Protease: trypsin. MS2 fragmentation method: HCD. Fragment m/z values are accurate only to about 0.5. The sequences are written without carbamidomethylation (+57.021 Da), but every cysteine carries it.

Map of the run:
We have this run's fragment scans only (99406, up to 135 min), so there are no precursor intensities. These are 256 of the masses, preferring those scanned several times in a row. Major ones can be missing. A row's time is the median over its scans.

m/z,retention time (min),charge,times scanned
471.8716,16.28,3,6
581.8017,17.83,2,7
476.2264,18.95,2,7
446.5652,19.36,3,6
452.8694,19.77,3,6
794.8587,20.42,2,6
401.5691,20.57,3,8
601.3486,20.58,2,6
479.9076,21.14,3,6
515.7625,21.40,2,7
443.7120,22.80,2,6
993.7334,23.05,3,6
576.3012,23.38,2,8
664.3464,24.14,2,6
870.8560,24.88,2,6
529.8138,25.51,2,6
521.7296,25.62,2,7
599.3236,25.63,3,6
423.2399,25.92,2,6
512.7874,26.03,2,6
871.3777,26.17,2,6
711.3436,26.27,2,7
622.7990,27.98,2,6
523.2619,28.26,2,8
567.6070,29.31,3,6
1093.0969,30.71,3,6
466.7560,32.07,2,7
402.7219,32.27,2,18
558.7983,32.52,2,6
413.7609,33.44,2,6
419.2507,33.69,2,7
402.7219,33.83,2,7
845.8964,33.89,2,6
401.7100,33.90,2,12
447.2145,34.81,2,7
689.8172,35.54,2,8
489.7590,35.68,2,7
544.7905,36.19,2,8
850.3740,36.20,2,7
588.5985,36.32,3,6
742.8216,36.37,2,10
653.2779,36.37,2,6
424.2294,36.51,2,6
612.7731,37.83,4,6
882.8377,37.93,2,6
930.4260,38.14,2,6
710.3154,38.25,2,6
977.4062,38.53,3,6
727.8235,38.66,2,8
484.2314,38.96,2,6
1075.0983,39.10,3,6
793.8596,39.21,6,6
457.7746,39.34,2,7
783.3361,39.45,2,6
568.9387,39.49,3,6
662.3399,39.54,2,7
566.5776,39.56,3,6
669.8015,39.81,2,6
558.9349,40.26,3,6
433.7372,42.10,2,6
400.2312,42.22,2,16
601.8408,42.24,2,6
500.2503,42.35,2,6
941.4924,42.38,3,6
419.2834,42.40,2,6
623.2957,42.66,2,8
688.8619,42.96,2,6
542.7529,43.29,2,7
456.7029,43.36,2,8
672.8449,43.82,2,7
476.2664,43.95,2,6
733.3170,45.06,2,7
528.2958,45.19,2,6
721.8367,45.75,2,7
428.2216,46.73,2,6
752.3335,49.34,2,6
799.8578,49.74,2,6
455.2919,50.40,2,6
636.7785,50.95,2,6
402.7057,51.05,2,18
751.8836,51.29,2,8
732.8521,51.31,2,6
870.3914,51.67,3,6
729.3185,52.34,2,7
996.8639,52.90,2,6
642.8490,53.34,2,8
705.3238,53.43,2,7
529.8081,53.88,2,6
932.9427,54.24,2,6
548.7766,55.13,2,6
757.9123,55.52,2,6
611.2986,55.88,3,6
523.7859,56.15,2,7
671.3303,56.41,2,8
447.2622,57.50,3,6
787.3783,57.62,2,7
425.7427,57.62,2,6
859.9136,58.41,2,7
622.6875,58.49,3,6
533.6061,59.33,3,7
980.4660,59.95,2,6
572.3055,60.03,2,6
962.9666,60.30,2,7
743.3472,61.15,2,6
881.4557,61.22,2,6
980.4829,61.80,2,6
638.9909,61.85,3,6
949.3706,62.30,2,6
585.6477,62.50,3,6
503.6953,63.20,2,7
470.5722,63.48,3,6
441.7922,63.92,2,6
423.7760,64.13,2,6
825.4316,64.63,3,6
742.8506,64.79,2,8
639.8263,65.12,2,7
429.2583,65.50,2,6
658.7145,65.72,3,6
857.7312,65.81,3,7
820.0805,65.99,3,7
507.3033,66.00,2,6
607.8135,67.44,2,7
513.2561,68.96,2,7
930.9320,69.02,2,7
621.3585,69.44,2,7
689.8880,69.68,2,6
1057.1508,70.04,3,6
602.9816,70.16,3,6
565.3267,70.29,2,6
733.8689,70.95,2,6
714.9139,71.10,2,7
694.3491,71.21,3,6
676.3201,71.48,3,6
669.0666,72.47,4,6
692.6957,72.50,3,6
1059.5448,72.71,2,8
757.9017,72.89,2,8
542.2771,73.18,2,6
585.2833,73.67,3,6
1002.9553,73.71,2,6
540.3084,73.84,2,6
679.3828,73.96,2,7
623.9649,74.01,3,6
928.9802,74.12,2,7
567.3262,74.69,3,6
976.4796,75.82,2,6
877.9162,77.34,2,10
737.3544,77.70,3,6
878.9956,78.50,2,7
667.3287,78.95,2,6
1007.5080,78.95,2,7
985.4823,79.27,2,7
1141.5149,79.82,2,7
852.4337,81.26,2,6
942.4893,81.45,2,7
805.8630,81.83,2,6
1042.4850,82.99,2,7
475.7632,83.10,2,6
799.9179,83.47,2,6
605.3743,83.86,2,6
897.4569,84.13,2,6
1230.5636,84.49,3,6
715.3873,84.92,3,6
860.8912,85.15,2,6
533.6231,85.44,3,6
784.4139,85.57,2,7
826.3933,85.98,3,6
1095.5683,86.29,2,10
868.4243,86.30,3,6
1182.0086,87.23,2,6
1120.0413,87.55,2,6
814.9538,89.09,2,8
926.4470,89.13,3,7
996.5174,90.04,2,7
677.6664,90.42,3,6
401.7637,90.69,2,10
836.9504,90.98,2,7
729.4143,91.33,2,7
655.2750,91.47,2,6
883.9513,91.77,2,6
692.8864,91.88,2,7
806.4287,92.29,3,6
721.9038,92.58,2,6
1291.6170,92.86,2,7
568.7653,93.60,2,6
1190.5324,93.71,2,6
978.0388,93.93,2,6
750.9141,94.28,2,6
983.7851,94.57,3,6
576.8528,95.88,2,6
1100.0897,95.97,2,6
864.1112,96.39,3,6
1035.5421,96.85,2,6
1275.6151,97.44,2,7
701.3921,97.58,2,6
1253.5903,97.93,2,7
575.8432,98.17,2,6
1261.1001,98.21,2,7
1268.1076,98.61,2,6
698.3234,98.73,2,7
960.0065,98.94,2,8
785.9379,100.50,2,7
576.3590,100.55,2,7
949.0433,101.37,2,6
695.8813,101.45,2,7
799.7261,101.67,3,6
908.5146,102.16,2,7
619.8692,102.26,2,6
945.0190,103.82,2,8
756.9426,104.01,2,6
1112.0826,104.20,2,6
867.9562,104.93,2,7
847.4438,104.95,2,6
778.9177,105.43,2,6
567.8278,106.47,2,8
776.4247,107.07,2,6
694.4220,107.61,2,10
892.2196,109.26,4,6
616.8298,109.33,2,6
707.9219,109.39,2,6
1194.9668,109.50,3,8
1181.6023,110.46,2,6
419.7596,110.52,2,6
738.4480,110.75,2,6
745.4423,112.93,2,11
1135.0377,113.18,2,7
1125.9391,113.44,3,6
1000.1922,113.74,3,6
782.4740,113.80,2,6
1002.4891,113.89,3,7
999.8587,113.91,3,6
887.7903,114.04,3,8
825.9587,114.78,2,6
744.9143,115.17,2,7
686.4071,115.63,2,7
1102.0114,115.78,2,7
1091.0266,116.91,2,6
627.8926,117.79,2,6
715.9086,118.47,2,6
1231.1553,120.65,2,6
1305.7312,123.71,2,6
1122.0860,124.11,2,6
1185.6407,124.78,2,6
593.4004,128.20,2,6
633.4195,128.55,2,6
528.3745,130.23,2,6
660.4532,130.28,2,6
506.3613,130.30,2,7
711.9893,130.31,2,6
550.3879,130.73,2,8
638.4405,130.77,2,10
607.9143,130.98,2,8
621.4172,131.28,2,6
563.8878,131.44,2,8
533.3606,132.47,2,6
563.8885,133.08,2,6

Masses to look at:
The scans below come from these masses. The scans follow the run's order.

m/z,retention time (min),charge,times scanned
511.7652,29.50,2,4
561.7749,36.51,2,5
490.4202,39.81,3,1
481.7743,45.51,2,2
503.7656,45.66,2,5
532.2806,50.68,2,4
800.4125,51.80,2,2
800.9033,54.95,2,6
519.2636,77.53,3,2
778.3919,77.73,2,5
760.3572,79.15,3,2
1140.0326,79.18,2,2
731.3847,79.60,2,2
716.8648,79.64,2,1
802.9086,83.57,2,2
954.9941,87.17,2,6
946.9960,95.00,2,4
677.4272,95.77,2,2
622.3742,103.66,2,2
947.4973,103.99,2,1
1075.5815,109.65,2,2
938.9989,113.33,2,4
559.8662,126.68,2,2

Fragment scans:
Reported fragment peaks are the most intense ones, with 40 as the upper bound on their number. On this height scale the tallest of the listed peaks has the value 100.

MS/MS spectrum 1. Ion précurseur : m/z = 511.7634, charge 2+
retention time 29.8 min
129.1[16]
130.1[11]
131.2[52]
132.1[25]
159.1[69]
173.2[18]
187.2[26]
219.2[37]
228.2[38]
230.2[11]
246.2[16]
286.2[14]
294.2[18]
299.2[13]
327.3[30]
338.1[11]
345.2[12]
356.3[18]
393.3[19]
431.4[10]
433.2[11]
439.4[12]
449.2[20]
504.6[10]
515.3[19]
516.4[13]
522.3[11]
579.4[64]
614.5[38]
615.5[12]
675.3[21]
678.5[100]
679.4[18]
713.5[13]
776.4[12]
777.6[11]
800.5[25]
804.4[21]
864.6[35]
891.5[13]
Assignment: SASVVGEVM[Oxidation]K (prob. 99%)
Peak assignments:
| m/z | ion |
|---|---|
| 129.1 | y1-H2O |
| 131.2 | a2 |
| 159.1 | b2 |
| 228.2 | b3-H2O |
| 246.2 | b3 |
| 294.2 | y2 |
| 327.3 | b4-H2O |
| 345.2 | b4 |
| 393.3 | y3 |
| 522.3 | y4 |
| 579.4 | y5 |
| 678.5 | y6 |
| 679.4 | y6 isotope |
| 864.6 | y8 |

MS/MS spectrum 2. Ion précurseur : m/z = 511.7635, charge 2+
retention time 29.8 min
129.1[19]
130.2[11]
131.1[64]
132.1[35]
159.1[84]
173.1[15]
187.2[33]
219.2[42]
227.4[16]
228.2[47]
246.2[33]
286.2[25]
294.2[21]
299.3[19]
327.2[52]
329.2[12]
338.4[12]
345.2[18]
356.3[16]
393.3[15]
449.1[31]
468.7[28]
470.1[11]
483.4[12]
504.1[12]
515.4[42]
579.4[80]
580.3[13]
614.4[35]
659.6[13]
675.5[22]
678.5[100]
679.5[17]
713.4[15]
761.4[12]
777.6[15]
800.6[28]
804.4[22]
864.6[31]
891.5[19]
Same precursor as scan 1 and at about the same time. The peaks in common include scan 1's b2, b3, b4, y2, y3, y5, y6 and y8.
Assignment: SASVVGEVM[Oxidation]K (prob. 99%)
Peak assignments:
| m/z | ion |
|---|---|
| 129.1 | y1-H2O |
| 131.1 | a2 |
| 159.1 | b2 |
| 228.2 | b3-H2O |
| 246.2 | b3 |
| 294.2 | y2 |
| 327.2 | b4-H2O |
| 345.2 | b4 |
| 393.3 | y3 |
| 483.4 | b6-H2O |
| 579.4 | y5 |
| 580.3 | y5 isotope |
| 678.5 | y6 |
| 679.5 | y6 isotope |
| 777.6 | y7 |
| 864.6 | y8 |

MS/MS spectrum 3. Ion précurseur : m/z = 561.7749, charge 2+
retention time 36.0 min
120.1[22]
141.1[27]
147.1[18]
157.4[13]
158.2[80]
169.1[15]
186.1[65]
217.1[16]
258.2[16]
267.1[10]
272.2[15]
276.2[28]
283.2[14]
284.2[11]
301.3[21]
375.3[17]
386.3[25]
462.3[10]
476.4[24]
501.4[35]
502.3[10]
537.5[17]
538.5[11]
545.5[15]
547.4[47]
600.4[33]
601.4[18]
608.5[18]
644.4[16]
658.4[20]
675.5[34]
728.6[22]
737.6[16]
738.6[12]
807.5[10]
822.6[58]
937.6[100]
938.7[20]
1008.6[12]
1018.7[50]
Assignment: NADFQATVEK (prob. 99%)
Peak assignments:
| m/z | ion |
|---|---|
| 120.1 | imm F |
| 147.1 | y1 |
| 158.2 | a2 |
| 169.1 | b2-NH3 |
| 186.1 | b2 |
| 258.2 | y2-H2O |
| 276.2 | y2 |
| 283.2 | b3-H2O |
| 301.3 | b3 |
| 375.3 | y3 |
| 476.4 | y4 |
| 547.4 | y5 |
| 658.4 | y6-NH3 |
| 675.5 | y6 |
| 822.6 | y7 |
| 937.6 | y8 |
| 938.7 | y8 isotope |
| 1008.6 | y9 |

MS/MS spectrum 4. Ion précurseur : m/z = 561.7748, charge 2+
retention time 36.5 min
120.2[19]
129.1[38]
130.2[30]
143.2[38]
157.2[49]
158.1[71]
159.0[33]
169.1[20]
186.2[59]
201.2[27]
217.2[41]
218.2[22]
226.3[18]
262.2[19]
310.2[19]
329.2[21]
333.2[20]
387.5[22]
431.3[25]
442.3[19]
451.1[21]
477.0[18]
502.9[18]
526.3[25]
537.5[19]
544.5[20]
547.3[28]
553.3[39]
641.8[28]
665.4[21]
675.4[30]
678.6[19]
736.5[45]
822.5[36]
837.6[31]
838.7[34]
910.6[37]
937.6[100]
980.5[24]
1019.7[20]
Same precursor as scan 3. Shared peaks include that scan's b2, y5, y6, y7 and y8.
Assignment: NADFQATVEK (prob. 90%)
Peak assignments:
| m/z | ion |
|---|---|
| 120.2 | imm F |
| 129.1 | y1-H2O |
| 158.1 | a2 |
| 169.1 | b2-NH3 |
| 186.2 | b2 |
| 329.2 | y6-H2O^2+ |
| 431.3 | b4-NH3 |
| 547.3 | y5 |
| 675.4 | y6 |
| 822.5 | y7 |
| 937.6 | y8 |

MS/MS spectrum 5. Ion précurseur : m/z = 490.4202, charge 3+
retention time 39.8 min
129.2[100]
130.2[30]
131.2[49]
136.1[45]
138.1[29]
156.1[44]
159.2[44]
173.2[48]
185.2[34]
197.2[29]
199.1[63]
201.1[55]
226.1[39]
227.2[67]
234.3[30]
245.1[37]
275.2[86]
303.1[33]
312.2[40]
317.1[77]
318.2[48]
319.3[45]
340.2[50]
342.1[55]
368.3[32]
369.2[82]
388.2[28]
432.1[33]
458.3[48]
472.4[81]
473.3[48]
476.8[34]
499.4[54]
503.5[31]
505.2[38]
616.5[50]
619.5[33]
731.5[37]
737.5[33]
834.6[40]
Assignment: not identified

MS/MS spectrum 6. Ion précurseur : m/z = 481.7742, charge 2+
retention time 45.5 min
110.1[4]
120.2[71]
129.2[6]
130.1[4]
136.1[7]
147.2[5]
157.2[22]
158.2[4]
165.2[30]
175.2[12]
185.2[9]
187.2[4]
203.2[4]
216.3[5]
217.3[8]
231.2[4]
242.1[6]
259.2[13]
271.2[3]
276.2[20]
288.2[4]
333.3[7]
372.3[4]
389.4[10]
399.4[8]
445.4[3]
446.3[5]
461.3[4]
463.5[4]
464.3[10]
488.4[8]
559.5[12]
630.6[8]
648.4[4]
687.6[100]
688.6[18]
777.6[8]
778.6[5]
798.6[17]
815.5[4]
Assignment: FQGAAVTLR (prob. 99%)
Peak assignments:
| m/z | ion |
|---|---|
| 157.2 | y1-H2O |
| 175.2 | y1 |
| 259.2 | b2-NH3 |
| 276.2 | b2 |
| 288.2 | y2 |
| 333.3 | b3 |
| 372.3 | y3-NH3 |
| 389.4 | y3 |
| 399.4 | y8-H2O^2+ |
| 488.4 | y4 |
| 559.5 | y5 |
| 630.6 | y6 |
| 687.6 | y7 |
| 688.6 | y7 isotope |
| 798.6 | y8-NH3 |
| 815.5 | y8 |

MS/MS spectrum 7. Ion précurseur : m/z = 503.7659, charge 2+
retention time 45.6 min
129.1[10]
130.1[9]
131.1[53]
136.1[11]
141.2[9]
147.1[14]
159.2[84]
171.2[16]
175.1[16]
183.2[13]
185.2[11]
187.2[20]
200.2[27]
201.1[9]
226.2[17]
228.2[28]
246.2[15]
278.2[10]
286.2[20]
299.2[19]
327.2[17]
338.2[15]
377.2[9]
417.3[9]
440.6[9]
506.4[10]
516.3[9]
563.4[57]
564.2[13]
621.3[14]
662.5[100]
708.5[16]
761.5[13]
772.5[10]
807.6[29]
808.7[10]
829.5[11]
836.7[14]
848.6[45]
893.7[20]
Against scan 1, the neutral mass is about 16.00 Da lighter. Recurring here: that scan's b2 and b3. Shifted by that mass: scan 1's y2 to 278.2, y3 to 377.2, y4 to 506.4, y5 to 563.4, y6 to 662.5.
Assignment: SASVVGEVMK (prob. 99%)
Peak assignments:
| m/z | ion |
|---|---|
| 129.1 | y1-H2O |
| 131.1 | a2 |
| 141.2 | b2-H2O |
| 147.1 | y1 |
| 159.2 | b2 |
| 228.2 | b3-H2O |
| 246.2 | b3 |
| 278.2 | y2 |
| 327.2 | b4-H2O |
| 377.2 | y3 |
| 506.4 | y4 |
| 563.4 | y5 |
| 564.2 | y5 isotope |
| 662.5 | y6 |
| 761.5 | y7 |
| 848.6 | y8 |

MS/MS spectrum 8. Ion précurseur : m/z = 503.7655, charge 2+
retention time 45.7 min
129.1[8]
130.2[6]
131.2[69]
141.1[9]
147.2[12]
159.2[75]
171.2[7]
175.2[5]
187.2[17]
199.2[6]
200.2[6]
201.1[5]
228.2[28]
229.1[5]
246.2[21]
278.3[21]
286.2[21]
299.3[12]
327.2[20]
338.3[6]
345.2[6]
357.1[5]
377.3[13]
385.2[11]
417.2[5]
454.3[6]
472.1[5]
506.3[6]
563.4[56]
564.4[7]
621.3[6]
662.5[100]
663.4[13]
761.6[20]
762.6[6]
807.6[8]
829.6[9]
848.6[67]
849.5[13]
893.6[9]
The same precursor as scan 7 and at about the same time. Recurring here: scan 7's y1, y2, y3, y4, y5, y6, y7 and y8.
Assignment: SASVVGEVMK (prob. 99%)
Peak assignments:
| m/z | ion |
|---|---|
| 129.1 | y1-H2O |
| 131.2 | a2 |
| 141.1 | b2-H2O |
| 147.2 | y1 |
| 159.2 | b2 |
| 228.2 | b3-H2O |
| 246.2 | b3 |
| 278.3 | y2 |
| 327.2 | b4-H2O |
| 345.2 | b4 |
| 377.3 | y3 |
| 506.3 | y4 |
| 563.4 | y5 |
| 564.4 | y5 isotope |
| 662.5 | y6 |
| 663.4 | y6 isotope |
| 761.6 | y7 |
| 762.6 | y7 isotope |
| 848.6 | y8 |
| 849.5 | y8 isotope |

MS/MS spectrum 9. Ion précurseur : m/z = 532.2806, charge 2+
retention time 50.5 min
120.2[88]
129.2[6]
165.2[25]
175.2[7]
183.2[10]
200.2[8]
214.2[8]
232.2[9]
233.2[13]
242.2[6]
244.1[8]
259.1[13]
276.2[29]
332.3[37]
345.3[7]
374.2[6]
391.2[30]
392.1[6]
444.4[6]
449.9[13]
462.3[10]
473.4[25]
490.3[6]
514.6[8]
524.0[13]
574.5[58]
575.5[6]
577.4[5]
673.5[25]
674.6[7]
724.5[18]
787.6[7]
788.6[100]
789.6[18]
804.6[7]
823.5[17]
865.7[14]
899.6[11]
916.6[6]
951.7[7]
Assignment: FQDVTGAIGR (prob. 99%)
Peak assignments:
| m/z | ion |
|---|---|
| 175.2 | y1 |
| 214.2 | y2-H2O |
| 232.2 | y2 |
| 259.1 | b2-NH3 |
| 276.2 | b2 |
| 345.3 | y3 |
| 374.2 | b3-NH3 |
| 391.2 | b3 |
| 392.1 | b3 isotope |
| 449.9 | y9-H2O^2+ |
| 462.3 | a4 |
| 473.4 | y5 |
| 490.3 | b4 |
| 574.5 | y6 |
| 575.5 | y6 isotope |
| 673.5 | y7 |
| 674.6 | y7 isotope |
| 788.6 | y8 |
| 789.6 | y8 isotope |
| 804.6 | a8 |
| 899.6 | y9-NH3 |
| 916.6 | y9 |

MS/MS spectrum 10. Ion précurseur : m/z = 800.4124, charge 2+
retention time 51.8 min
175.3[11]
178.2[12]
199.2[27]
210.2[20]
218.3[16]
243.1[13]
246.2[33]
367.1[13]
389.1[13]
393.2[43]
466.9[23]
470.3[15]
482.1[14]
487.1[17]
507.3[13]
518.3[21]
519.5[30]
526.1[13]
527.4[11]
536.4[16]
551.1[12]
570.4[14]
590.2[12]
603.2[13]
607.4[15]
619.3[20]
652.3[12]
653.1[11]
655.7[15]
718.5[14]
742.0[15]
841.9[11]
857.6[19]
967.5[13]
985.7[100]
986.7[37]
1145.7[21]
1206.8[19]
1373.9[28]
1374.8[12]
Assignment: LIGGNCPGLVTNGEAK (prob. 90%)
Peak assignments:
| m/z | ion |
|---|---|
| 199.2 | a2 |
| 218.3 | y2 |
| 518.3 | y5 |
| 619.3 | y6 |
| 718.5 | y7 |
| 985.7 | y10 |
| 986.7 | y10 isotope |
| 1145.7 | y11 |
| 1373.9 | y14 |
| 1374.8 | y14 isotope |

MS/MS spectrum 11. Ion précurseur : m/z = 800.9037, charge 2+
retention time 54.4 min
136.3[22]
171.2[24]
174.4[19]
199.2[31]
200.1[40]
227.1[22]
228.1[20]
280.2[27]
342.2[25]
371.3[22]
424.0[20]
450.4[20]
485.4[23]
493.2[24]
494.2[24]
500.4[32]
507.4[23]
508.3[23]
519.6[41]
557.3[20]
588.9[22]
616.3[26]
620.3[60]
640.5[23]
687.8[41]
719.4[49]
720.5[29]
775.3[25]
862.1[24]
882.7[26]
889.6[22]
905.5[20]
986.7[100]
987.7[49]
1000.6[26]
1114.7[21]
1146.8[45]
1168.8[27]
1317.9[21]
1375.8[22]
Assignment: LIGGNCPGLVTN[Deamidated]GEAK (prob. 85%)
Peak assignments:
| m/z | ion |
|---|---|
| 199.2 | a2 |
| 227.1 | b2 |
| 519.6 | y5 |
| 620.3 | y6 |
| 687.8 | y14^2+ |
| 719.4 | y7 |
| 720.5 | y7 isotope |
| 882.7 | b9 |
| 889.6 | y9 |
| 986.7 | y10 |
| 987.7 | y10 isotope |
| 1146.8 | y11 |
| 1317.9 | y13 |

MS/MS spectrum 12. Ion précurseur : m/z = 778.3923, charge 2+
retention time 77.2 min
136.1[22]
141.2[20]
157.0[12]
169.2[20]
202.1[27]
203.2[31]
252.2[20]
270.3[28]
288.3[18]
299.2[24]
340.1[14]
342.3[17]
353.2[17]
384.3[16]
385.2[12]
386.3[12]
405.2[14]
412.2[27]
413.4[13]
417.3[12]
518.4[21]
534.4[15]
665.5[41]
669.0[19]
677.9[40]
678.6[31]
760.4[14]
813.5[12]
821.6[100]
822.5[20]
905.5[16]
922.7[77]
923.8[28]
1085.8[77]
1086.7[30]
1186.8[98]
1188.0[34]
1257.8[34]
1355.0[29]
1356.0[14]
Assignment: SNPATYTGVFTEIR (prob. 99%)
Peak assignments:
| m/z | ion |
|---|---|
| 136.1 | imm Y |
| 202.1 | b2 |
| 270.3 | y2-H2O |
| 288.3 | y2 |
| 299.2 | b3 |
| 342.3 | a4 |
| 353.2 | b4-NH3 |
| 417.3 | y3 |
| 518.4 | y4 |
| 534.4 | y9-H2O^2+ |
| 665.5 | y5 |
| 669.0 | y12-H2O^2+ |
| 677.9 | y12^2+ |
| 821.6 | y7 |
| 822.5 | y7 isotope |
| 922.7 | y8 |
| 923.8 | y8 isotope |
| 1085.8 | y9 |
| 1086.7 | y9 isotope |
| 1186.8 | y10 |
| 1188.0 | y10 isotope |
| 1257.8 | y11 |
| 1355.0 | y12 |
| 1356.0 | y12 isotope |

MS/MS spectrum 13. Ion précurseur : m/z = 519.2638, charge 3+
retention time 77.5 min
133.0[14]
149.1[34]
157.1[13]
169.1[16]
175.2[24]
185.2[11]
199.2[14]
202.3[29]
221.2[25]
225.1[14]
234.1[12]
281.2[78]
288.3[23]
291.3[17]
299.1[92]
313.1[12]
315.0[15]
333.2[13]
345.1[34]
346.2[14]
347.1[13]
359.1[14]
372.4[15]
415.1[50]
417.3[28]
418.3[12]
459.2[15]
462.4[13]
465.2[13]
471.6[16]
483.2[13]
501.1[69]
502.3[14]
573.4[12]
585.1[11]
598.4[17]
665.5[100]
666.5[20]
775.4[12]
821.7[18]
The same neutral mass as scan 12, at another charge and at about the same time. Shared peaks include that scan's b2, b3, y2, y3, y5 and y7.
Assignment: SNPATYTGVFTEIR (prob. 99%)
Peak assignments:
| m/z | ion |
|---|---|
| 175.2 | y1 |
| 185.2 | b2-NH3 |
| 202.3 | b2 |
| 281.2 | b3-H2O |
| 288.3 | y2 |
| 299.1 | b3 |
| 417.3 | y3 |
| 665.5 | y5 |
| 666.5 | y5 isotope |
| 821.7 | y7 |

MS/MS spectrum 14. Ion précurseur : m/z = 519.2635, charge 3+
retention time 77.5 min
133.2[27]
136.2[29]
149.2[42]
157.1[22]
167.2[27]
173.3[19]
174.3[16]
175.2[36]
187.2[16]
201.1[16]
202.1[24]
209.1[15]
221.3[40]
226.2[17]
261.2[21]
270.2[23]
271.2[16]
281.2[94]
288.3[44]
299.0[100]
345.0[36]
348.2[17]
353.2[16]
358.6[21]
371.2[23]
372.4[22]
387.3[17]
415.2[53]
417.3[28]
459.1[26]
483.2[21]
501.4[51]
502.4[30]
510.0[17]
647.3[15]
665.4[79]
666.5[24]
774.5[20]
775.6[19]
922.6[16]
Same precursor as scan 13 and at about the same time. Recurring here: that scan's b2, b3, y1, y2, y3 and y5.
Assignment: SNPATYTGVFTEIR (prob. 99%)
Peak assignments:
| m/z | ion |
|---|---|
| 136.2 | imm Y |
| 157.1 | y1-H2O |
| 175.2 | y1 |
| 202.1 | b2 |
| 209.1 | y3^2+ |
| 270.2 | y2-H2O |
| 281.2 | b3-H2O |
| 288.3 | y2 |
| 299.0 | b3 |
| 353.2 | b4-NH3 |
| 417.3 | y3 |
| 501.4 | y4-NH3 |
| 665.4 | y5 |
| 666.5 | y5 isotope |
| 922.6 | y8 |

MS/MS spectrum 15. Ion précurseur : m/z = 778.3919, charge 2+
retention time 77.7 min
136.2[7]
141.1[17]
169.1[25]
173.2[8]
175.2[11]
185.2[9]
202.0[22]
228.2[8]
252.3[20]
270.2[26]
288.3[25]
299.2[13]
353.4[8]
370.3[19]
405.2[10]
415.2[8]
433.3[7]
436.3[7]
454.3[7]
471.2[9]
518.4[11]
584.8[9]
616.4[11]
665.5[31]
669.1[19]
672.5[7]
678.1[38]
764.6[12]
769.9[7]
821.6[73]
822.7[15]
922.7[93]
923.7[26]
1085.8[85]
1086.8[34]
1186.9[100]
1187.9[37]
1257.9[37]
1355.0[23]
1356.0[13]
The same neutral mass as scan 13, in a different charge state and at about the same time. Recurring here: that scan's b2, b3, y1, y2, y5 and y7.
Assignment: SNPATYTGVFTEIR (prob. 99%)
Peak assignments:
| m/z | ion |
|---|---|
| 136.2 | imm Y |
| 175.2 | y1 |
| 185.2 | b2-NH3 |
| 202.0 | b2 |
| 270.2 | y2-H2O |
| 288.3 | y2 |
| 299.2 | b3 |
| 353.4 | b4-NH3 |
| 370.3 | b4 |
| 454.3 | b5-NH3 |
| 471.2 | b5 |
| 518.4 | y4 |
| 616.4 | b6-H2O |
| 665.5 | y5 |
| 669.1 | y12-H2O^2+ |
| 678.1 | y12^2+ |
| 764.6 | y6 |
| 821.6 | y7 |
| 822.7 | y7 isotope |
| 922.7 | y8 |
| 923.7 | y8 isotope |
| 1085.8 | y9 |
| 1086.8 | y9 isotope |
| 1186.9 | y10 |
| 1187.9 | y10 isotope |
| 1257.9 | y11 |
| 1355.0 | y12 |
| 1356.0 | y12 isotope |

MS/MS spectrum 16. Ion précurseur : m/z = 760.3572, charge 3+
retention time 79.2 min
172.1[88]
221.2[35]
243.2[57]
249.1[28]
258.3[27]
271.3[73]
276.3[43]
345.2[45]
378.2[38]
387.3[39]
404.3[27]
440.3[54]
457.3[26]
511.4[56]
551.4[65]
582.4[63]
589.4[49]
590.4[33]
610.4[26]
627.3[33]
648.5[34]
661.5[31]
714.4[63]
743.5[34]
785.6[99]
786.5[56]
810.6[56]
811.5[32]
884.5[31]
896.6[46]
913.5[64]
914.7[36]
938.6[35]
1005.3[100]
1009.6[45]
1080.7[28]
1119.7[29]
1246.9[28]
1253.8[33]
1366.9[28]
Assignment: GNVVDTQHDTDALQAYFQEK (prob. 90%)
Peak assignments:
| m/z | ion |
|---|---|
| 172.1 | b2 |
| 243.2 | a3 |
| 258.3 | y2-H2O |
| 271.3 | b3 |
| 276.3 | y2 |
| 404.3 | y3 |
| 457.3 | y7^2+ or a5 |
| 551.4 | y4 |
| 627.3 | b12^2+ |
| 714.4 | y5 or b7 |
| 785.6 | y6 |
| 786.5 | y6 isotope |
| 913.5 | y7 |
| 938.6 | b17^2+ |
| 1005.3 | y17^2+ |
| 1080.7 | y9-NH3 |
| 1253.8 | b12 |
| 1366.9 | b13 |

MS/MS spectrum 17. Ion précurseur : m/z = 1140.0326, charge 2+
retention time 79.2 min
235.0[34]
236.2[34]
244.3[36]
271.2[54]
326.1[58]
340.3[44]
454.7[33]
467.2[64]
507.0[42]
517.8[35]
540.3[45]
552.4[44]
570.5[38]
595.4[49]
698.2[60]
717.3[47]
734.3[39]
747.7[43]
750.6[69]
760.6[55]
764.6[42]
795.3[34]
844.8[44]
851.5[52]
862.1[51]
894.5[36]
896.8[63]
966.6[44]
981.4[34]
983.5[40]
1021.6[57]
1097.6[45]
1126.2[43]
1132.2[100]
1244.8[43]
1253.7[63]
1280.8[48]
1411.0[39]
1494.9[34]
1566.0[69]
Assignment: GNVVDTQHDTDALQAYFQEK (prob. 45%)
Peak assignments:
| m/z | ion |
|---|---|
| 271.2 | b3 |
| 851.5 | b8 |
| 966.6 | b9 |
| 1097.6 | y9 |
| 1253.7 | b12 |
| 1494.9 | b14 |
| 1566.0 | y13 |

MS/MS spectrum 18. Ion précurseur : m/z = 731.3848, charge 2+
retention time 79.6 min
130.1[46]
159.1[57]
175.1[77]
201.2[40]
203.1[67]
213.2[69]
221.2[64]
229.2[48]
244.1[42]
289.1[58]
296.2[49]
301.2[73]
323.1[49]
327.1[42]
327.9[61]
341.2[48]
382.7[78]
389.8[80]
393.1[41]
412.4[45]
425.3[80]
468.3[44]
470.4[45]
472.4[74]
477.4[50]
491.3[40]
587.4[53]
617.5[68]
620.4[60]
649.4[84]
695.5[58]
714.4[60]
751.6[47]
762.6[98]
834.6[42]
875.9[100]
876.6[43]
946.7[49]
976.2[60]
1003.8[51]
Assignment: IDTEGALLCQITK (prob. 99%)
Peak assignments:
| m/z | ion |
|---|---|
| 201.2 | a2 |
| 229.2 | b2 |
| 587.4 | b6 |
| 617.5 | y11^2+ |
| 649.4 | y5 |
| 762.6 | y6 |
| 875.9 | y7 |
| 946.7 | y8 |
| 1003.8 | y9 |

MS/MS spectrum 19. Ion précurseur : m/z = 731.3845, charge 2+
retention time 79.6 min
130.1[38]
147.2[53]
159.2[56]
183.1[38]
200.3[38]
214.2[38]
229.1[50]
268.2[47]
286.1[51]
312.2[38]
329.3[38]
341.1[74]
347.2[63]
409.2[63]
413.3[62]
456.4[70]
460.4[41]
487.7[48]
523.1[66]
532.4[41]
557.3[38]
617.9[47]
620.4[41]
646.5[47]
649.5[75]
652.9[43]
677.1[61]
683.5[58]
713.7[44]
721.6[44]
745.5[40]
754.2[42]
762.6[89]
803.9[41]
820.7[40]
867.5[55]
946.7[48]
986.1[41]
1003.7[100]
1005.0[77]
Same precursor as scan 18 and at about the same time. The peaks in common include scan 18's b2, y5, y6, y8 and y9.
Assignment: IDTEGALLCQITK (prob. 99%)
Peak assignments:
| m/z | ion |
|---|---|
| 147.2 | y1 |
| 229.1 | b2 |
| 649.5 | y5 |
| 762.6 | y6 |
| 946.7 | y8 |
| 1003.7 | y9 |

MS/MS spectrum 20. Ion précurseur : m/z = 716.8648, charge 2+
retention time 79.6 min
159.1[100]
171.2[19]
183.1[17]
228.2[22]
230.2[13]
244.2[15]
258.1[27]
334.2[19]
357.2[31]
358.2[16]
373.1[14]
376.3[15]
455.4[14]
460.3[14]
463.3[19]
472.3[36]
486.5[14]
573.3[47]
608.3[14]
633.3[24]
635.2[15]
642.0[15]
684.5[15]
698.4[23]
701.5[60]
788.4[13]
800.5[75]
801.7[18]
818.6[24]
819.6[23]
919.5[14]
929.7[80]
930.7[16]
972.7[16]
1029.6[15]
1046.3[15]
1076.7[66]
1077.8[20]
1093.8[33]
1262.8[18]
Assignment: VAWFEVQTPAER (prob. 99%)
Peak assignments:
| m/z | ion |
|---|---|
| 159.1 | imm W |
| 171.2 | b2 |
| 357.2 | b3 |
| 455.4 | y4-NH3 |
| 472.3 | y4 |
| 486.5 | b4-H2O |
| 573.3 | y5 |
| 633.3 | b5 |
| 684.5 | y6-NH3 |
| 701.5 | y6 |
| 800.5 | y7 |
| 801.7 | y7 isotope |
| 929.7 | y8 |
| 930.7 | y8 isotope |
| 1076.7 | y9 |
| 1077.8 | y9 isotope |
| 1262.8 | y10 |

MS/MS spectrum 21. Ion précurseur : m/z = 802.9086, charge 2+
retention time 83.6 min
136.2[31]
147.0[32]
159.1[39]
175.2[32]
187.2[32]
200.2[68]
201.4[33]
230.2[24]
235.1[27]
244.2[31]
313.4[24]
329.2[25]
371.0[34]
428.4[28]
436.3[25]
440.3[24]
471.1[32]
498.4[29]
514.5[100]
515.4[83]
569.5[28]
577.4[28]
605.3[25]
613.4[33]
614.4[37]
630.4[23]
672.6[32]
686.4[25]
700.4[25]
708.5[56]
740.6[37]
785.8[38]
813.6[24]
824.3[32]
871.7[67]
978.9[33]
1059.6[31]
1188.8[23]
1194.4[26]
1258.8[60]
Assignment: YAIADCANIVPELR (prob. 90%)
Peak assignments:
| m/z | ion |
|---|---|
| 175.2 | y1 |
| 235.1 | b2 |
| 514.5 | y4 |
| 613.4 | y5 |
| 1188.8 | b11 |

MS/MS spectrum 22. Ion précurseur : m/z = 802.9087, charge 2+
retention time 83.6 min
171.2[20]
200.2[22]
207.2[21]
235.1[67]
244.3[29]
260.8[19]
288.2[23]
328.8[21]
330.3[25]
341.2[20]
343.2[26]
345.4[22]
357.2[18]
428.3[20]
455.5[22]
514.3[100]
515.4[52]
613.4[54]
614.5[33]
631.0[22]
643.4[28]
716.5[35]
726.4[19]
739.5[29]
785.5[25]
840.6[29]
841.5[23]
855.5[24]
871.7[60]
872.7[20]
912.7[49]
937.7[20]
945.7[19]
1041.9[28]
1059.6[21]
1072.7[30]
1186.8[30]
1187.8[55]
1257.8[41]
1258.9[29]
The same precursor as scan 21 and at about the same time. Shared peaks include that scan's b2, y4 and y5.
Assignment: YAIADCANIVPELR (prob. 99%)
Peak assignments:
| m/z | ion |
|---|---|
| 207.2 | a2 |
| 235.1 | b2 |
| 288.2 | y2 |
| 330.3 | b3-H2O |
| 514.3 | y4 |
| 613.4 | y5 |
| 726.4 | y6 |
| 840.6 | y7 |
| 1186.8 | y10 |
| 1257.8 | y11 |
| 1258.9 | y11 isotope |

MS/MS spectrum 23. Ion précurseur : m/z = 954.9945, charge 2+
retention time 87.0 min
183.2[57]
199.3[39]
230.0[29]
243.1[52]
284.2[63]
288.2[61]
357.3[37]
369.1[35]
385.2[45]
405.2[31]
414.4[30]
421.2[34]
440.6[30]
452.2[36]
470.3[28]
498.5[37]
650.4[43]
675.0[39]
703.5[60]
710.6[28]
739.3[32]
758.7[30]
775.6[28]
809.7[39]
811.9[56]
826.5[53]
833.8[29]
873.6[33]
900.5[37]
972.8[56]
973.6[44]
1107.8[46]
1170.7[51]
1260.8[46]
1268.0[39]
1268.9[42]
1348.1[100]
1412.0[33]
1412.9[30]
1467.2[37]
Assignment: TGEPISGPVVVGIM[Oxidation]YVM[Oxidation]K (prob. 90%)
Peak assignments:
| m/z | ion |
|---|---|
| 288.2 | b3 |
| 385.2 | b4 |
| 470.3 | a5 |
| 498.5 | b5 |
| 703.5 | y5 |
| 739.3 | b8 |
| 811.9 | y15^2+ |
| 873.6 | y7 |
| 972.8 | y8 |
| 1170.7 | y10 |
| 1268.0 | y11 |
| 1412.0 | y13 |
| 1412.9 | y13 isotope |

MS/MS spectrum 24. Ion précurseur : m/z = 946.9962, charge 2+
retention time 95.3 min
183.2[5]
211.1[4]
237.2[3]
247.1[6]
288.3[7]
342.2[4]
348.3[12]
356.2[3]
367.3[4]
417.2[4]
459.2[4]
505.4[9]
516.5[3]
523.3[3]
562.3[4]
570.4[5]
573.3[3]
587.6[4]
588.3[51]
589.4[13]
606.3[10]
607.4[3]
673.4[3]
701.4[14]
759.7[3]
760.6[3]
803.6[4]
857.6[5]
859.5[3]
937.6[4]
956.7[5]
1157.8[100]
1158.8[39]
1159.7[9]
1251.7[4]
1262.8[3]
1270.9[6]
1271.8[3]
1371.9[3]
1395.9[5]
Compared with scan 23, this peptide measures about 16.00 Da lighter. Recurring here: that scan's b3. Moved by the same mass, divided by the ion's charge: scan 23's y7 to 857.6, y8 to 956.7, y13 to 1395.9, y15^2+ to 803.6.
Assignment: TGEPISGPVVVGIM[Oxidation]YVMK (prob. 65%); TGEPISGPVVVGIMYVM[Oxidation]K (prob. 25%)
These differ only in where the modification sits.
Peak assignments (first sequence):
| m/z | ion |
|---|---|
| 288.3 | b3 |
| 367.3 | b4-H2O |
| 523.3 | y4-NH3 |
| 803.6 | y15^2+ |
| 857.6 | y7 |
| 937.6 | b10 |
| 956.7 | y8 |
| 1395.9 | y13 |

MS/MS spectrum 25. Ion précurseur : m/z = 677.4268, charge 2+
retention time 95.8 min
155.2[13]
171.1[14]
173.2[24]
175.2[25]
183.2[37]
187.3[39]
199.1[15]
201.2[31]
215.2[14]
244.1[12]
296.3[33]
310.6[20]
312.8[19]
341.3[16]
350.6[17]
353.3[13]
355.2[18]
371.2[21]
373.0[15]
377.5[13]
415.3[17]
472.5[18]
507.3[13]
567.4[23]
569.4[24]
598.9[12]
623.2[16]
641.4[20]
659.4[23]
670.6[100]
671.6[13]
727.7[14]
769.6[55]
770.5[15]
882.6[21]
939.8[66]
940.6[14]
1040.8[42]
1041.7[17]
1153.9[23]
Assignment: VTLTGIVPTALIR (prob. 99%)
Peak assignments:
| m/z | ion |
|---|---|
| 173.2 | a2 |
| 175.2 | y1 |
| 183.2 | b2-H2O |
| 201.2 | b2 |
| 296.3 | b3-H2O |
| 415.3 | b4 |
| 472.5 | y4 or b5 |
| 567.4 | b6-H2O |
| 670.6 | y6 |
| 671.6 | y6 isotope |
| 769.6 | y7 |
| 770.5 | y7 isotope |
| 882.6 | b9 or y8 |
| 939.8 | y9 |
| 1040.8 | y10 |
| 1041.7 | y10 isotope |
| 1153.9 | y11 |

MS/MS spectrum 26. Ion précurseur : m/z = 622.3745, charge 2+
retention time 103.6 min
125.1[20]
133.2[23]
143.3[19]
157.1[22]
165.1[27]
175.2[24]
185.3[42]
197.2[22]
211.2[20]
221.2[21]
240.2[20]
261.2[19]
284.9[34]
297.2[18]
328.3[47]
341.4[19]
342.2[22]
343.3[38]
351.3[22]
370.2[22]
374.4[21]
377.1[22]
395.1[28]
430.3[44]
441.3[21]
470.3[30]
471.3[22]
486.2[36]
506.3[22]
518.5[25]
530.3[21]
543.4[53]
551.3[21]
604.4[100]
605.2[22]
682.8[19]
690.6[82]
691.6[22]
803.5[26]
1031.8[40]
Assignment: LVDLLFLSPAR (prob. 99%)
Peak assignments:
| m/z | ion |
|---|---|
| 157.1 | y1-H2O |
| 175.2 | y1 |
| 185.3 | a2 |
| 328.3 | b3 |
| 343.3 | y3 |
| 430.3 | y4 |
| 441.3 | b4 |
| 543.4 | y5 |
| 690.6 | y6 |
| 691.6 | y6 isotope |
| 803.5 | y7 |
| 1031.8 | y9 |

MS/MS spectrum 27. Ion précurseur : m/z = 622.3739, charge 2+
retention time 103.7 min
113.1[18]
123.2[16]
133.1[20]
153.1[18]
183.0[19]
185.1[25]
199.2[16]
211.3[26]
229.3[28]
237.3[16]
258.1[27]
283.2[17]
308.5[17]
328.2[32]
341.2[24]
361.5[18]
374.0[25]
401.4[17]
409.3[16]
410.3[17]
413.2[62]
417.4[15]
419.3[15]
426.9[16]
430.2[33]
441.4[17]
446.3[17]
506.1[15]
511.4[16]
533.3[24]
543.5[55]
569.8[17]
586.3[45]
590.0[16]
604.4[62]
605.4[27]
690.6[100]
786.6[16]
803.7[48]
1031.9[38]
The same precursor as scan 26 and at about the same time. The peaks in common include scan 26's b3, b4, y4, y5, y6, y7 and y9.
Assignment: LVDLLFLSPAR (prob. 99%)
Peak assignments:
| m/z | ion |
|---|---|
| 185.1 | a2 |
| 229.3 | y2-NH3 |
| 328.2 | b3 |
| 430.2 | y4 |
| 441.4 | b4 |
| 543.5 | y5 |
| 690.6 | y6 |
| 803.7 | y7 |
| 1031.9 | y9 |

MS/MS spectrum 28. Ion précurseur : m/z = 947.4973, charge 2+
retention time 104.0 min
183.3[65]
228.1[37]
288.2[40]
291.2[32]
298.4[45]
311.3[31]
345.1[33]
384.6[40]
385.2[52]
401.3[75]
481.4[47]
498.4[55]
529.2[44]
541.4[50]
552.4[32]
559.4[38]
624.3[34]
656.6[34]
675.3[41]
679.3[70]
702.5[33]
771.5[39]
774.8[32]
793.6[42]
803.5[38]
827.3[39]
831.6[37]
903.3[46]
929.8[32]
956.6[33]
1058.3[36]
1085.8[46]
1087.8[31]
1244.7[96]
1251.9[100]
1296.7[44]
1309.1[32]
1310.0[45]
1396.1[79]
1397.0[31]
Assignment: TGEPISGPVVVGIM[Oxidation]YVMK with an M+1 precursor (prob. 40%); TGEPISGPVVVGIMYVM[Oxidation]K with an M+1 precursor (prob. 35%)
These differ only in where the modification sits.
Peak assignments (first sequence):
| m/z | ion |
|---|---|
| 288.2 | b3 |
| 385.2 | b4 |
| 498.4 | b5 |
| 803.5 | y15^2+ |
| 956.6 | y8 |
| 1251.9 | y11 |
| 1309.1 | y12 |
| 1396.1 | y13 |
| 1397.0 | y13 isotope |

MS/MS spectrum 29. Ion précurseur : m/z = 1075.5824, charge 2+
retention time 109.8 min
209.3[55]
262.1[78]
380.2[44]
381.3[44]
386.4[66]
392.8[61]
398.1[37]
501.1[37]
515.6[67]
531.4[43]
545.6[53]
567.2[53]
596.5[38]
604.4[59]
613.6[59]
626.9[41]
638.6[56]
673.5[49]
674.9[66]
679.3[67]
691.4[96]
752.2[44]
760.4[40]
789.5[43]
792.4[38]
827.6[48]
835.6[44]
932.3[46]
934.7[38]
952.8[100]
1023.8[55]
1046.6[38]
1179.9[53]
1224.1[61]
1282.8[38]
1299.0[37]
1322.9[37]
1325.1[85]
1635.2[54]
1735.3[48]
Assignment: DVSNVYFTSLAPSLAVVPAAK with an M+1 precursor (prob. 75%)
Peak assignments:
| m/z | ion |
|---|---|
| 386.4 | y4 |
| 515.6 | b5 |
| 952.8 | y10 |
| 1023.8 | y11 |
| 1224.1 | y13 |
| 1325.1 | y14 |
| 1635.2 | y16 |

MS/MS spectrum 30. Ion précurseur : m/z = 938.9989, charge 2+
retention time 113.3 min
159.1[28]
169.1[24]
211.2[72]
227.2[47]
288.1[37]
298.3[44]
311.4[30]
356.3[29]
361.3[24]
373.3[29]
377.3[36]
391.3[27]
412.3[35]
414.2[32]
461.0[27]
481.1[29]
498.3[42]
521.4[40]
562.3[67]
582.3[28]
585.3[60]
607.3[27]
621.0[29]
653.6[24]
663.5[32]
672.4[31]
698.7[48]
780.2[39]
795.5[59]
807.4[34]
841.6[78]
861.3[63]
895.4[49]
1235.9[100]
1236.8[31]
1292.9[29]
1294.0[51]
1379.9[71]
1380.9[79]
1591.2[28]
Against scan 23, this peptide measures about 31.99 Da lighter. Shared peaks include that scan's b3 and b5. Moved by the same mass, divided by the ion's charge: scan 23's y7 to 841.6, y11 to 1235.9, y13 to 1379.9, y15^2+ to 795.5.
Assignment: TGEPISGPVVVGIMYVMK (prob. 90%)
Peak assignments:
| m/z | ion |
|---|---|
| 159.1 | b2 |
| 288.1 | b3 |
| 377.3 | y3 |
| 498.3 | b5 |
| 585.3 | b6 |
| 795.5 | y15^2+ |
| 841.6 | y7 |
| 1235.9 | y11 |
| 1236.8 | y11 isotope |
| 1292.9 | y12 |
| 1379.9 | y13 |

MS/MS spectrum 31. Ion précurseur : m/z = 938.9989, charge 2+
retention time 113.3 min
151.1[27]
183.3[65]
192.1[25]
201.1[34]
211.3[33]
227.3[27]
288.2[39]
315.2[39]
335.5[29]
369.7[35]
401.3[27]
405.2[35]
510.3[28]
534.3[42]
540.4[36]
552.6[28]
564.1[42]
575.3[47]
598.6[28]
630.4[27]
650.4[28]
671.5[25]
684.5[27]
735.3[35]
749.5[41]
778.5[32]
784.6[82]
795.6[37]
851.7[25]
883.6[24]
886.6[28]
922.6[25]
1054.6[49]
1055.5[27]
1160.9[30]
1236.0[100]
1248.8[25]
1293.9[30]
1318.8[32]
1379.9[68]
The same precursor as scan 30 and at about the same time. Shared peaks include that scan's b3, y11, y13 and y15^2+.
Assignment: TGEPISGPVVVGIMYVMK (prob. 90%)
Peak assignments:
| m/z | ion |
|---|---|
| 288.2 | b3 |
| 540.4 | y4 |
| 671.5 | y5 |
| 784.6 | y6 |
| 795.6 | y15^2+ |
| 922.6 | y8-H2O |
| 1236.0 | y11 |
| 1379.9 | y13 |

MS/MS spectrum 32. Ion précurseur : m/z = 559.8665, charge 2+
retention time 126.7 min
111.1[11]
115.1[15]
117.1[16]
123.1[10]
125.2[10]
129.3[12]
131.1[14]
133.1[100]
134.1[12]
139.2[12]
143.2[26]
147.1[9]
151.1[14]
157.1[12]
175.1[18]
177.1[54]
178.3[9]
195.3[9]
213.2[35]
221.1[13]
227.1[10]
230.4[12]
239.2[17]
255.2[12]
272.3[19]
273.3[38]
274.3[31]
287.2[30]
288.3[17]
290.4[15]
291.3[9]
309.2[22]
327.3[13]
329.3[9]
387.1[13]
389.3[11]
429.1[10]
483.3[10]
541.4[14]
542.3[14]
Assignment: no reliable match

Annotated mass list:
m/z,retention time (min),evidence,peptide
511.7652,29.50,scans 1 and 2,SASVVGEVM[Oxidation]K
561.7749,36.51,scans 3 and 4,NADFQATVEK
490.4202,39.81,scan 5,unknown
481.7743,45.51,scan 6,FQGAAVTLR
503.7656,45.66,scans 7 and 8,SASVVGEVMK
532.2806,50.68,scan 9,FQDVTGAIGR
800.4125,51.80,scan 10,LIGGNCPGLVTNGEAK
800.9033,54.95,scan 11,LIGGNCPGLVTN[Deamidated]GEAK
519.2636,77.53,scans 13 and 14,SNPATYTGVFTEIR
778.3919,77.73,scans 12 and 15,SNPATYTGVFTEIR
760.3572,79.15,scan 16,GNVVDTQHDTDALQAYFQEK
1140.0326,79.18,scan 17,GNVVDTQHDTDALQAYFQEK (only a guess)
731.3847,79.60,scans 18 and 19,IDTEGALLCQITK
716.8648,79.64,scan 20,VAWFEVQTPAER
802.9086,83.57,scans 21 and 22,YAIADCANIVPELR
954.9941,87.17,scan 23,TGEPISGPVVVGIM[Oxidation]YVM[Oxidation]K
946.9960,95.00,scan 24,TGEPISGPVVVGIM[Oxidation]YVMK (site uncertain)
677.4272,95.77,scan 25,VTLTGIVPTALIR
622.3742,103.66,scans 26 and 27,LVDLLFLSPAR
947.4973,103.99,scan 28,TGEPISGPVVVGIM[Oxidation]YVMK with an M+1 precursor (only a guess)
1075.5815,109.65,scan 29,DVSNVYFTSLAPSLAVVPAAK with an M+1 precursor (uncertain)
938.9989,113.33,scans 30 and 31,TGEPISGPVVVGIMYVMK
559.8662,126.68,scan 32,unknown